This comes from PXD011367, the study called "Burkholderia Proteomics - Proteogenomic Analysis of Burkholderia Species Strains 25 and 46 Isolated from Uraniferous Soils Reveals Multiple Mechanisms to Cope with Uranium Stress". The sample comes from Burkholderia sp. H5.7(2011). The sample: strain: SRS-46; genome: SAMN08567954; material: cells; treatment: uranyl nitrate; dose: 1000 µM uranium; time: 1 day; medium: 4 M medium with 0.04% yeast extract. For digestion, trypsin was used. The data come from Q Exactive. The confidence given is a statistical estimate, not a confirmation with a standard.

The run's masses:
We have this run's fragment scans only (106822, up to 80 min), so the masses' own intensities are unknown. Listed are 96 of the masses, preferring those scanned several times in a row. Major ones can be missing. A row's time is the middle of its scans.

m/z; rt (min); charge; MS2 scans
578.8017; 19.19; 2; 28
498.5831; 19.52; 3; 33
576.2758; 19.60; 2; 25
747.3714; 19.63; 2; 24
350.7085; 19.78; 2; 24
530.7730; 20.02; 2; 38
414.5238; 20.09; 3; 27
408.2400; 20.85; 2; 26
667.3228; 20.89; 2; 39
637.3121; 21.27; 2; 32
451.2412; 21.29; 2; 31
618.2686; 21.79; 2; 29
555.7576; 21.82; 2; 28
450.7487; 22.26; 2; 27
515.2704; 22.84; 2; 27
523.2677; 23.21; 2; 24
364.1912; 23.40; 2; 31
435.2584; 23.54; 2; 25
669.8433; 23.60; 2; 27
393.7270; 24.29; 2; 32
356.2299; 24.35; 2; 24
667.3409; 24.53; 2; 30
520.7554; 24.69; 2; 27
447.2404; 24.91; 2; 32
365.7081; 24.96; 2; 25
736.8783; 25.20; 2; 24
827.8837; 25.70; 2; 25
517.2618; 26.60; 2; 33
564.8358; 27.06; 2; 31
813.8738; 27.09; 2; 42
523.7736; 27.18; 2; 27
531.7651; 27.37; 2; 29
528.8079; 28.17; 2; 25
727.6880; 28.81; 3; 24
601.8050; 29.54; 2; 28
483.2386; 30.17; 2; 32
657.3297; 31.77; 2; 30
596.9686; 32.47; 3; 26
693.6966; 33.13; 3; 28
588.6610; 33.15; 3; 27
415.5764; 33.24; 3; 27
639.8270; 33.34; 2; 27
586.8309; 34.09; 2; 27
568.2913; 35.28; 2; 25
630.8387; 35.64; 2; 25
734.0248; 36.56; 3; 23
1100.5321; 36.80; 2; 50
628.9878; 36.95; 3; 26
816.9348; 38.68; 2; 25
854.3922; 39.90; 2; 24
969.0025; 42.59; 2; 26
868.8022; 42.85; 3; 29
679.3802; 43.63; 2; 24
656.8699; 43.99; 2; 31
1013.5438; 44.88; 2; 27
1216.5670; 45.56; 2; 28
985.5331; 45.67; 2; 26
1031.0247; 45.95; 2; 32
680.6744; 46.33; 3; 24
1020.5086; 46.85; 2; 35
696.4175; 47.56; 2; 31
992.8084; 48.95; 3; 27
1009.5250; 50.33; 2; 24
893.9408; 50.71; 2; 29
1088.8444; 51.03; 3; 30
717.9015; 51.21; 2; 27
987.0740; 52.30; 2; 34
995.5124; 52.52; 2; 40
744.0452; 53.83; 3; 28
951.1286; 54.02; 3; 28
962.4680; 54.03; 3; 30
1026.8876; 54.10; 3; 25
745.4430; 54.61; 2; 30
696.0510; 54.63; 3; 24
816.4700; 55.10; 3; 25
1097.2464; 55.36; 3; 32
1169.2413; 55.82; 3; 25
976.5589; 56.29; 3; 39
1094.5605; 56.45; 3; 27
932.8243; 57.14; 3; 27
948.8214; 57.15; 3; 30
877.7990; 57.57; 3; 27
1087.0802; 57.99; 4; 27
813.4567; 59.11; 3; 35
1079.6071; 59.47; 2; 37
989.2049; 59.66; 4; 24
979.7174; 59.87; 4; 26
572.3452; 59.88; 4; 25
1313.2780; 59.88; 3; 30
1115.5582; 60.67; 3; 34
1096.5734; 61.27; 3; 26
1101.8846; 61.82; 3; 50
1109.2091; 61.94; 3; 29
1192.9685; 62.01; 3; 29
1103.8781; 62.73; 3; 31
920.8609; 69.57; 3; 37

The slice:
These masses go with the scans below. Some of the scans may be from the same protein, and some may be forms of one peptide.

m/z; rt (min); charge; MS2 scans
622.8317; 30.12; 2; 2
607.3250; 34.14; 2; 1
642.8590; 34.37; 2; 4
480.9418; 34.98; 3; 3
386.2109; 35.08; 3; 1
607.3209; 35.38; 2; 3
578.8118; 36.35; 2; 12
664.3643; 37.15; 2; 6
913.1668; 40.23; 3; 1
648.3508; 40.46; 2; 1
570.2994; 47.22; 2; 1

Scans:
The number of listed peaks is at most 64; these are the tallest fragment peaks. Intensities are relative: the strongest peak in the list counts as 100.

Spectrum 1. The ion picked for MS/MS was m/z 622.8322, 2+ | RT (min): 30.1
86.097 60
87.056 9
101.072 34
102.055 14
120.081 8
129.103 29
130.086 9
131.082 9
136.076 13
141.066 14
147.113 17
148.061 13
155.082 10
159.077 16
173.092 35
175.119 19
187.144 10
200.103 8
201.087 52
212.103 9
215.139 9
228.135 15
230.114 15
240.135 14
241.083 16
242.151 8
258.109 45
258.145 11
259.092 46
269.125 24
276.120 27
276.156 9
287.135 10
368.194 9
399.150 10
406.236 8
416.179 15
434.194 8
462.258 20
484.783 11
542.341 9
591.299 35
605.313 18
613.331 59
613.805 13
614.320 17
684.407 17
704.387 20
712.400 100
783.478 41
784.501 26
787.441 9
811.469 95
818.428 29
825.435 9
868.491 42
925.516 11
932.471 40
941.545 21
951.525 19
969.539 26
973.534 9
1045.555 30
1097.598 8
Top hit: RVEVEVVGTQE
Match probability: 99%
Protein: OmpA-like domain-containing protein (WK53_21615, A0AAW3NJX5, Burkholderia ubonensis)
What each peak is: imm(Q) at 101.072; imm(E) at 102.055; y1 at 148.061; int VGT-H2O at 240.135; y2-H2O at 258.109; int VGT at 258.145; y2-NH3 at 259.092; int GTQ-H2O at 269.125; y2 at 276.120; int GTQ at 287.135; b3-NH3 at 368.194; b7^2 at 406.236; y4-H2O at 416.179; b5 at 613.331; p-NH3^2 at 614.320; a6 at 684.407; b6 at 712.400; a7 at 783.478; b7 at 811.469; b8 at 868.491; a9 at 941.545; b9-H2O at 951.525; b9 at 969.539; b10 at 1097.598

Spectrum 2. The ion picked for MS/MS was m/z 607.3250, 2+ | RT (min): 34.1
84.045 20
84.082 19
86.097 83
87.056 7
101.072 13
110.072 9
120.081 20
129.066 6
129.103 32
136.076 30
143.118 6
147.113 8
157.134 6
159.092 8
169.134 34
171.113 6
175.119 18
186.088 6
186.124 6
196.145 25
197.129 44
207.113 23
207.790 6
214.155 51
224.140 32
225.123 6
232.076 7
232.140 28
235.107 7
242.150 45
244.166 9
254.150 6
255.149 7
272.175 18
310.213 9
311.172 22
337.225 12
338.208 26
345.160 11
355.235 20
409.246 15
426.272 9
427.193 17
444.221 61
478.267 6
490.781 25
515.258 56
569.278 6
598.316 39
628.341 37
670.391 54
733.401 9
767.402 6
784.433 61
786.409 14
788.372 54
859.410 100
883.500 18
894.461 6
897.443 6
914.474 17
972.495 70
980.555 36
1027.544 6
Top hit: QLIAC[Carbamidomethyl]LAPD[Carbamidomethyl]R
Match probability: 70%
Lower-ranked matches: none of these (confidence 30%)
Protein: OmpA-like domain-containing protein (WK53_21615, A0AAW3NJX5, Burkholderia ubonensis), if the peptide is right
What each peak is: imm(Q-NH3) at 84.045; imm(L/I) at 86.097; a1 at 101.072; y1 at 175.119; a2 at 214.155; b2-H2O at 224.140; b2-NH3 at 225.123; int AC[Carbamidomethyl] at 232.076; b2 at 242.150; b3-H2O at 337.225; b3-NH3 at 338.208; int IAC[Carbamidomethyl] at 345.160; b3 at 355.235; b4-NH3 at 409.246; b4 at 426.272; y3-NH3 at 427.193; y3 at 444.221; y4 at 515.258; b5-NH3 at 569.278; p-H2O^2 at 598.316; y5 at 628.341; y6 at 788.372; y7 at 859.410; y8 at 972.495

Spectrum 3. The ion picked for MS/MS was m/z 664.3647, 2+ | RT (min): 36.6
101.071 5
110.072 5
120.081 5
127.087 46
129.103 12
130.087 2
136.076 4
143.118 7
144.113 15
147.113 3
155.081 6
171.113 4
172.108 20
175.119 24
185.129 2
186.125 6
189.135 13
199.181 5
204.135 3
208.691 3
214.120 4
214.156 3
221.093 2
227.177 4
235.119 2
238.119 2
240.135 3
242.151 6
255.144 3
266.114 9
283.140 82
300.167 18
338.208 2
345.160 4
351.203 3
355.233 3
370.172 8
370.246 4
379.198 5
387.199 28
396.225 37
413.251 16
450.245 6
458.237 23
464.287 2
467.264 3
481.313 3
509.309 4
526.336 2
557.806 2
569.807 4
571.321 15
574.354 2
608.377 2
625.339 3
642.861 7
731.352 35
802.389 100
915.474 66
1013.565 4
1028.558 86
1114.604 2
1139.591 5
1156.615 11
Top hit: K[Carbamyl]QLIAC[Carbamidomethyl]LAPDR
Match probability: 80%
Lower-ranked matches: [Carbamyl]-KQLIAC[Carbamidomethyl]LAPDR (confidence 10%)
Protein: OmpA-like domain-containing protein (WK53_21615, A0AAW3NJX5, Burkholderia ubonensis)
What each peak is for the first candidate: imm(Q) at 101.071; a1 at 144.113; y1 at 175.119; int IA at 185.129; int LI-CO at 199.181; int QL-CO at 214.156; int LI at 227.177; int QL at 242.151; b2-NH3 at 283.140; b2 at 300.167; int IAC[Carbamidomethyl] at 345.160; int QLI at 355.233; y3-NH3 at 370.172; y3 at 387.199; b3-NH3 at 396.225; b3 at 413.251; y4 at 458.237; b4-NH3 at 509.309; b4 at 526.336; y10-H2O^2 at 569.807; y5 at 571.321; y6 at 731.352; y7 at 802.389; y8 at 915.474; y9 at 1028.558; y10-NH3 at 1139.591; y10 at 1156.615

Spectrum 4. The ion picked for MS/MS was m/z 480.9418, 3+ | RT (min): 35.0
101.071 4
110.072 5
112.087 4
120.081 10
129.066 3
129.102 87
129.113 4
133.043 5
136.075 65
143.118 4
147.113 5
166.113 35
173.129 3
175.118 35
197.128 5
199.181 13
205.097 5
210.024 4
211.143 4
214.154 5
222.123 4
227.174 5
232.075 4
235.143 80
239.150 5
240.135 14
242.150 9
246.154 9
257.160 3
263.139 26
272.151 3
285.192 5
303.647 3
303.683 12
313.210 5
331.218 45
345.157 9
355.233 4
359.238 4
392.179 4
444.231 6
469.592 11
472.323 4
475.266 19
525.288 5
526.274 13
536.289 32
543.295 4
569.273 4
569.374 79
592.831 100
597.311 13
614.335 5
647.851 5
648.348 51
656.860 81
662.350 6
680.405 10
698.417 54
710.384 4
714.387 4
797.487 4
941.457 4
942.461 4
Top hit: KQLIAC[Carbamidomethyl]LAPDRR
Match probability: 99%
Protein: OmpA-like domain-containing protein (WK53_21615, A0AAW3NJX5, Burkholderia ubonensis)
What each peak is: imm(Q) at 101.071; imm(R-NH3) at 112.087; imm(R) at 129.113; imm(C(cam)) at 133.043; y2^2 at 166.113; y1 at 175.118; int LI-CO at 199.181; int QL-CO at 214.154; int LI at 227.174; int AC[Carbamidomethyl] at 232.075; b2-H2O at 239.150; b2-NH3 at 240.135; int QL at 242.150; b2 at 257.160; y4^2 at 272.151; y2-H2O at 313.210; y2 at 331.218; int IAC[Carbamidomethyl] at 345.157; int QLI at 355.233; y7^2 at 444.231; p-NH3^3 at 475.266; y4-H2O at 525.288; y4-NH3 at 526.274; y9^2 at 536.289; y4 at 543.295; y10^2 at 592.831; y5-NH3 at 597.311; y5 at 614.335; y11-H2O^2 at 647.851; y11-NH3^2 at 648.348; y11^2 at 656.860; y8-NH3 at 941.457

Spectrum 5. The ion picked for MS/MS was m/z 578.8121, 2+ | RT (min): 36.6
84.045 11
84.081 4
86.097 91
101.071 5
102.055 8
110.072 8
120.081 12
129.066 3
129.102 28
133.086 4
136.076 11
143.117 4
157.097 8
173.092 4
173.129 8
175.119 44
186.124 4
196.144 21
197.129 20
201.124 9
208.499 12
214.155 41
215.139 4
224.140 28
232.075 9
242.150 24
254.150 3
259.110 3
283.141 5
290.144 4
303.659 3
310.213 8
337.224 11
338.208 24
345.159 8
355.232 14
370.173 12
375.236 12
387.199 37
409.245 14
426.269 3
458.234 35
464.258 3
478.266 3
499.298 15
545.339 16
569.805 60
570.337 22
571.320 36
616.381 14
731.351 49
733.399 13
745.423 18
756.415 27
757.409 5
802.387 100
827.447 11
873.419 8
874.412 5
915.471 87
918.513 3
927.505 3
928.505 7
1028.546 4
Top hit: QLIAC[Carbamidomethyl]LAPDR
Match probability: 99%
Protein: OmpA-like domain-containing protein (WK53_21615, A0AAW3NJX5, Burkholderia ubonensis)
What each peak is: imm(Q-NH3) at 84.045; imm(L/I) at 86.097; a1 at 101.071; y1 at 175.119; a2 at 214.155; b2-H2O at 224.140; int AC[Carbamidomethyl] at 232.075; b2 at 242.150; y2 at 290.144; b3-H2O at 337.224; b3-NH3 at 338.208; int IAC[Carbamidomethyl] at 345.159; b3 at 355.232; y3-NH3 at 370.173; y3 at 387.199; b4-NH3 at 409.245; b4 at 426.269; y4 at 458.234; p-H2O^2 at 569.805; y5 at 571.320; y6 at 731.351; y7 at 802.387; y8 at 915.471; y9 at 1028.546
Probable co-eluting peptide: VGATAWAPLNR/2 at m/z 578.32, with b2 at 157.097; y4 at 499.298; y5 at 570.337; y6 at 756.415; y7 at 827.447; y8 at 928.505

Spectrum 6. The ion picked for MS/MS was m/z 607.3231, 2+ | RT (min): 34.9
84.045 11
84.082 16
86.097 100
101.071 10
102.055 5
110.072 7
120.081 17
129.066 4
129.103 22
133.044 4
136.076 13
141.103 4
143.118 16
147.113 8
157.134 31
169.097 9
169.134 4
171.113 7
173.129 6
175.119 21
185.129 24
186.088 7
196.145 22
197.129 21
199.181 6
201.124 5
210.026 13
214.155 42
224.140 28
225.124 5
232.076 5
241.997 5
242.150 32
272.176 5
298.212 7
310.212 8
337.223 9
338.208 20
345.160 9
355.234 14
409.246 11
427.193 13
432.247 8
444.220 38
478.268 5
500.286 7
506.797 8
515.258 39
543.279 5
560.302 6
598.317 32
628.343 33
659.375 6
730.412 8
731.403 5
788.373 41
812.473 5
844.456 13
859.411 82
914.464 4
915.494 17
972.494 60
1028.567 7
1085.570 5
Compared with scan 5, this peptide measures about 57.02 Da heavier. The peaks in common include scan 5's b2, b3 and y1. Moved by the same mass: scan 5's y3 to 444.220, y4 to 515.258, y5 to 628.343, y6 to 788.373, y7 to 859.411.
Top hit: QLIAC[Carbamidomethyl]LAPD[Carbamidomethyl]R
Match probability: 75%
Lower-ranked matches: none of these (confidence 25%)
Protein: OmpA-like domain-containing protein (WK53_21615, A0AAW3NJX5, Burkholderia ubonensis), if the peptide is right
What each peak is: imm(Q-NH3) at 84.045; imm(L/I) at 86.097; a1 at 101.071; imm(C(cam)) at 133.044; int AP-CO at 141.103; int IA-CO at 157.134; int AP at 169.097; y1 at 175.119; int IA at 185.129; a2 at 214.155; b2-H2O at 224.140; b2-NH3 at 225.124; int AC[Carbamidomethyl] at 232.076; b2 at 242.150; int LIA at 298.212; b3-H2O at 337.223; b3-NH3 at 338.208; int IAC[Carbamidomethyl] at 345.160; b3 at 355.234; b4-NH3 at 409.246; y3-NH3 at 427.193; y3 at 444.220; y4 at 515.258; p-H2O^2 at 598.317; y5 at 628.343; y6 at 788.373; y7 at 859.411; y8 at 972.494; y9 at 1085.570

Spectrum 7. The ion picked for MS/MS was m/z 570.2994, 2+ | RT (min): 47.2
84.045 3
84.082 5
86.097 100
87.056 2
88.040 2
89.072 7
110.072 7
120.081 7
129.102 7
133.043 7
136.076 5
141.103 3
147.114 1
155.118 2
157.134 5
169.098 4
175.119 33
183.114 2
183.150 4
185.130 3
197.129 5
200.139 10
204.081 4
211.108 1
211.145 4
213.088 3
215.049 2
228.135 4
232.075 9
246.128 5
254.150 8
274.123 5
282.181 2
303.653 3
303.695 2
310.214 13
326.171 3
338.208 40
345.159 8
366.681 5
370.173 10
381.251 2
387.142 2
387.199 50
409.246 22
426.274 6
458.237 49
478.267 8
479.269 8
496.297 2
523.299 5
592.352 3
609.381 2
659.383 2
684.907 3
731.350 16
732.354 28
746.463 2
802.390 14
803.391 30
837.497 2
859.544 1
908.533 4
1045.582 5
Compared with scan 5, this peptide measures about 17.03 Da lighter. Shared peaks include scan 5's y1, y3, y4, y6 and y7. Shifted by that mass: scan 5's b3 to 338.208, b4 to 409.246.
Top hit: [Gln->pyro-Glu]-QLIAC[Carbamidomethyl]LAPDR
Match probability: 99%
Protein: OmpA-like domain-containing protein (WK53_21615, A0AAW3NJX5, Burkholderia ubonensis)
What each peak is: a1 at 84.045; imm(L/I) at 86.097; imm(D) at 88.040; imm(C(cam)) at 133.043; int AP-CO at 141.103; int IA-CO at 157.134; int AP at 169.098; y1 at 175.119; int IA at 185.130; a2 at 197.129; int AC[Carbamidomethyl]-CO at 204.081; int PD at 213.088; int AC[Carbamidomethyl] at 232.075; int C[Carbamidomethyl]L-CO at 246.128; int C[Carbamidomethyl]L at 274.123; int LAP at 282.181; a3 at 310.214; b3 at 338.208; int IAC[Carbamidomethyl] at 345.159; y3-NH3 at 370.173; a4 at 381.251; y3 at 387.199; b4 at 409.246; y4 at 458.237; y6 at 731.350; y7 at 802.390

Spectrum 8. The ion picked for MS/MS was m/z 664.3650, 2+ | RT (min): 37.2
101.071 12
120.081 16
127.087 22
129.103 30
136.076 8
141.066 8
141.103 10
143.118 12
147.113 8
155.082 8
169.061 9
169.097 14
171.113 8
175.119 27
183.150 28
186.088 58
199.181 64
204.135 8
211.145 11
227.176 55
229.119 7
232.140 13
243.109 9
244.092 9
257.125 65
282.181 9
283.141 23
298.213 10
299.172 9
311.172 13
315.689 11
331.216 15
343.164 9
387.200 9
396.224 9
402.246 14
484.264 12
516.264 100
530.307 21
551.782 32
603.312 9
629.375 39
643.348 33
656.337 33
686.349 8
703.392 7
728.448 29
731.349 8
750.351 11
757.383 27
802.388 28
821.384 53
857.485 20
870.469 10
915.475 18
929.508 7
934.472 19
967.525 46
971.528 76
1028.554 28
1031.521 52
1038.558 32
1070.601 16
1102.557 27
Top hit: K[Carbamyl]QLIAC[Carbamidomethyl]LAPDR
Match probability: 35%
Lower-ranked matches: none of these (confidence 65%)
Protein: OmpA-like domain-containing protein (WK53_21615, A0AAW3NJX5, Burkholderia ubonensis), if the peptide is right
What each peak is: imm(Q) at 101.071; y1 at 175.119; b2-NH3 at 283.141; y3 at 387.200; b3-NH3 at 396.224; y6 at 731.349; y7 at 802.388; y8 at 915.475; y9 at 1028.554

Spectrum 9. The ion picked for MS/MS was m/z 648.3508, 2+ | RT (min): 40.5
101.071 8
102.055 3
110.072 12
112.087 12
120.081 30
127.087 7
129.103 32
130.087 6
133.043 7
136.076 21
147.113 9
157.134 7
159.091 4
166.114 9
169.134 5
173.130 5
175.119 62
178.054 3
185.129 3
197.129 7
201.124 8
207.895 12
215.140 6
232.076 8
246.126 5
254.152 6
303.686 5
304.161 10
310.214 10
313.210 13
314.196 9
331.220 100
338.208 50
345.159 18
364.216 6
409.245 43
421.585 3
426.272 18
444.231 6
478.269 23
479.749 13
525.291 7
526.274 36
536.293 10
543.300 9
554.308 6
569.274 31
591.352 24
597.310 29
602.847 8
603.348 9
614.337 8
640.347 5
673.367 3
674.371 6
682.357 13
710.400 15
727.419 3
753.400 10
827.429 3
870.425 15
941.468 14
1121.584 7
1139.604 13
Compared with scan 7, this peptide measures about 156.10 Da heavier. Shared peaks include that scan's b3, b4 and y1. Shifted by that mass: scan 7's y3 to 543.300 (y4 here), y4 to 614.337 (y5 here).
Top hit: [Gln->pyro-Glu]-QLIAC[Carbamidomethyl]LAPDRR
Match probability: 99%
Protein: OmpA-like domain-containing protein (WK53_21615, A0AAW3NJX5, Burkholderia ubonensis)
What each peak is: imm(Q) at 101.071; imm(R-NH3) at 112.087; imm(C(cam)) at 133.043; int IA-CO at 157.134; y1 at 175.119; int IA at 185.129; a2 at 197.129; int AC[Carbamidomethyl] at 232.076; a3 at 310.214; y2-H2O at 313.210; y2-NH3 at 314.196; y2 at 331.220; b3 at 338.208; int IAC[Carbamidomethyl] at 345.159; y6^2 at 364.216; b4 at 409.245; y7^2 at 444.231; y8^2 at 479.749; y4-H2O at 525.291; y4-NH3 at 526.274; y9^2 at 536.293; y4 at 543.300; b5 at 569.274; y5-NH3 at 597.310; y5 at 614.337; b6 at 682.357; y6-NH3 at 710.400; y6 at 727.419; b7 at 753.400; y7-NH3 at 870.425; y8-NH3 at 941.468; b10 at 1121.584

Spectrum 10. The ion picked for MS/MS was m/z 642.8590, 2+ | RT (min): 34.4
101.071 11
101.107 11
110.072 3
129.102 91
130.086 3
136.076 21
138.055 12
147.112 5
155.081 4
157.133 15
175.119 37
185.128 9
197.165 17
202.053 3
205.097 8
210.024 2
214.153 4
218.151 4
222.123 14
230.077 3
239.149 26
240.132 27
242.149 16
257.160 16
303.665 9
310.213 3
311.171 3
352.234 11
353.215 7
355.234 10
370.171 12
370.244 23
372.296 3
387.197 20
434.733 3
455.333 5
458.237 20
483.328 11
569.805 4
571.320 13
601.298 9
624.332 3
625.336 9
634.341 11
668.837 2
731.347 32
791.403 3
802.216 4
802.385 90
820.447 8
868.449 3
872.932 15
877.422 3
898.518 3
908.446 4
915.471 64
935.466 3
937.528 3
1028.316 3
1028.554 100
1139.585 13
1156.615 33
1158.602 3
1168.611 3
Compared with scan 5, the neutral mass is about 128.09 Da heavier. Recurring here: that scan's y1, y3, y4, y5, y6, y7, y8 and y9. Moved by the same mass: that scan's b2 to 370.244 (b3 here), b3 to 483.328 (b4 here).
Top hit: KQLIAC[Carbamidomethyl]LAPDR
Match probability: 99%
Protein: OmpA-like domain-containing protein (WK53_21615, A0AAW3NJX5, Burkholderia ubonensis)
What each peak is: imm(Q) at 101.071; a1 at 101.107; int IA-CO at 157.133; y1 at 175.119; int IA at 185.128; int QL-CO at 214.153; b2-H2O at 239.149; b2-NH3 at 240.132; int QL at 242.149; b2 at 257.160; b3-H2O at 352.234; b3-NH3 at 353.215; int QLI at 355.234; y3-NH3 at 370.171; b3 at 370.244; y3 at 387.197; a4 at 455.333; y4 at 458.237; b4 at 483.328; y10-H2O^2 at 569.805; y5 at 571.320; p-NH3^2 at 634.341; y6 at 731.347; y7 at 802.385; b8 at 898.518; y8 at 915.471; y9 at 1028.554; y10-NH3 at 1139.585; y10 at 1156.615

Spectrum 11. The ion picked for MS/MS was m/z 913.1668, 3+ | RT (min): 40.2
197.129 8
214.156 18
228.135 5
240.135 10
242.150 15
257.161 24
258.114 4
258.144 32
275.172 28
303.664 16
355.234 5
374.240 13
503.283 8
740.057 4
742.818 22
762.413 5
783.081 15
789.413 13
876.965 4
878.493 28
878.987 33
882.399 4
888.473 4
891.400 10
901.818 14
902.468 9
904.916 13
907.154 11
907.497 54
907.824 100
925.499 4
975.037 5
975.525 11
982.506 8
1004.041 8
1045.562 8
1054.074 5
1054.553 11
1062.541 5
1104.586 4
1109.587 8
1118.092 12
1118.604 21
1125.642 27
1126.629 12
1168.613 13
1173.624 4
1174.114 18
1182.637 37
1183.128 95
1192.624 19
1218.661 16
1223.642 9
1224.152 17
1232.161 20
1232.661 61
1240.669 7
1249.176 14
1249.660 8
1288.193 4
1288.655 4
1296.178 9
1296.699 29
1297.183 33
Top hit: QLIAC[Carbamidomethyl]LAPDRRVEVEVVGTQEVQK
Match probability: 90%
Protein: OmpA-like domain-containing protein (WK53_21615, A0AAW3NJX5, Burkholderia ubonensis)
What each peak is: a2 at 214.156; int VQ at 228.135; b2 at 242.150; y2-H2O at 257.161; y2-NH3 at 258.144; y2 at 275.172; b3 at 355.234; y3 at 374.240; y4 at 503.283; y7 at 789.413; y15^2 at 878.493; y15^2 iso1 at 878.987; y8 at 888.473; p-H2O^3 at 907.154; p-NH3^3 at 907.497; p-NH3^3 iso1 at 907.824; b16^2 at 925.499; b17^2 at 975.037; y17-H2O^2 at 975.525; b9 at 982.506; b19-NH3^2 at 1045.562; b19^2 at 1054.074; b20-NH3^2 at 1109.587; b20^2 at 1118.092; b21-H2O^2 at 1173.624; b21-NH3^2 at 1174.114; b21^2 at 1182.637; y21-H2O^2 at 1183.128; b22-NH3^2 at 1223.642; b22-NH3^2 iso1 at 1224.152; b22^2 at 1232.161; b23^2 at 1296.178; y23-NH3^2 at 1296.699

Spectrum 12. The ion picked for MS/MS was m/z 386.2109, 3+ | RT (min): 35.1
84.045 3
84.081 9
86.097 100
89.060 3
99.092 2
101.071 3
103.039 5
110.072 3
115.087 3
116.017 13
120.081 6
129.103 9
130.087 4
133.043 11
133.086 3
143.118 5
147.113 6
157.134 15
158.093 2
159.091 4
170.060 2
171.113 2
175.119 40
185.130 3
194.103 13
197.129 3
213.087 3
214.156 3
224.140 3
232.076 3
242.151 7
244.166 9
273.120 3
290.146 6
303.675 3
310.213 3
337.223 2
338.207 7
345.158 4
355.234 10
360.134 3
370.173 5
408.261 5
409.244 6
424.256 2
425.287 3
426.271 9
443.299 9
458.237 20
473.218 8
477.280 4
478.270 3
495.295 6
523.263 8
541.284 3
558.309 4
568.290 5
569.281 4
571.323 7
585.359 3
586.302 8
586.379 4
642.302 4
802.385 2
The same neutral mass as scan 5, at another charge. The peaks in common include that scan's b2, b3, b4, y1, y2, y4, y5 and y7.
Top hit: QLIAC[Carbamidomethyl]LAPDR
Match probability: 99%
Protein: OmpA-like domain-containing protein (WK53_21615, A0AAW3NJX5, Burkholderia ubonensis)
What each peak is: imm(Q-NH3) at 84.045; imm(L/I) at 86.097; a1 at 101.071; imm(C(cam)) at 133.043; int IA-CO at 157.134; y1-NH3 at 158.093; y1 at 175.119; int IA at 185.130; y3^2 at 194.103; int PD at 213.087; a2 at 214.156; b2-H2O at 224.140; int AC[Carbamidomethyl] at 232.076; b2 at 242.151; y2-NH3 at 273.120; y2 at 290.146; b3-H2O at 337.223; b3-NH3 at 338.207; int IAC[Carbamidomethyl] at 345.158; b3 at 355.234; y3-NH3 at 370.173; b4-H2O at 408.261; b4-NH3 at 409.244; b4 at 426.271; y4 at 458.237; a5 at 558.309; b5-H2O at 568.290; b5-NH3 at 569.281; y5 at 571.323; b5 at 586.302; y7 at 802.385

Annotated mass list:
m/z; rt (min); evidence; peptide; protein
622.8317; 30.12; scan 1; RVEVEVVGTQE; OmpA-like domain-containing protein (A0AAW3NJX5)
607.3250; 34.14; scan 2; QLIAC[Carbamidomethyl]LAPD[Carbamidomethyl]R (uncertain); OmpA-like domain-containing protein (A0AAW3NJX5), if the peptide is right
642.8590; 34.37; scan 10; KQLIAC[Carbamidomethyl]LAPDR; OmpA-like domain-containing protein (A0AAW3NJX5)
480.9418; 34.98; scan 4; KQLIAC[Carbamidomethyl]LAPDRR; OmpA-like domain-containing protein (A0AAW3NJX5)
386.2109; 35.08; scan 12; QLIAC[Carbamidomethyl]LAPDR; OmpA-like domain-containing protein (A0AAW3NJX5)
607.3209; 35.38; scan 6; QLIAC[Carbamidomethyl]LAPD[Carbamidomethyl]R (uncertain); OmpA-like domain-containing protein (A0AAW3NJX5), if the peptide is right
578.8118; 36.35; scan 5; QLIAC[Carbamidomethyl]LAPDR; OmpA-like domain-containing protein (A0AAW3NJX5)
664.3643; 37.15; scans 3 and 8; K[Carbamyl]QLIAC[Carbamidomethyl]LAPDR (site uncertain); OmpA-like domain-containing protein (A0AAW3NJX5)
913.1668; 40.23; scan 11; QLIAC[Carbamidomethyl]LAPDRRVEVEVVGTQEVQK; OmpA-like domain-containing protein (A0AAW3NJX5)
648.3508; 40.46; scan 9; [Gln->pyro-Glu]-QLIAC[Carbamidomethyl]LAPDRR; OmpA-like domain-containing protein (A0AAW3NJX5)
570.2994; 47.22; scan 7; [Gln->pyro-Glu]-QLIAC[Carbamidomethyl]LAPDR; OmpA-like domain-containing protein (A0AAW3NJX5)

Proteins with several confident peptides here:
- Scans 1, 3, 4, 5, 7, 9, 10, 11 and 12: 6 peptides of OmpA-like domain-containing protein (WK53_21615, A0AAW3NJX5, Burkholderia ubonensis). These scans cover residues 193-217 of its 223 residues. Scans 2, 6 and 8 may belong here too.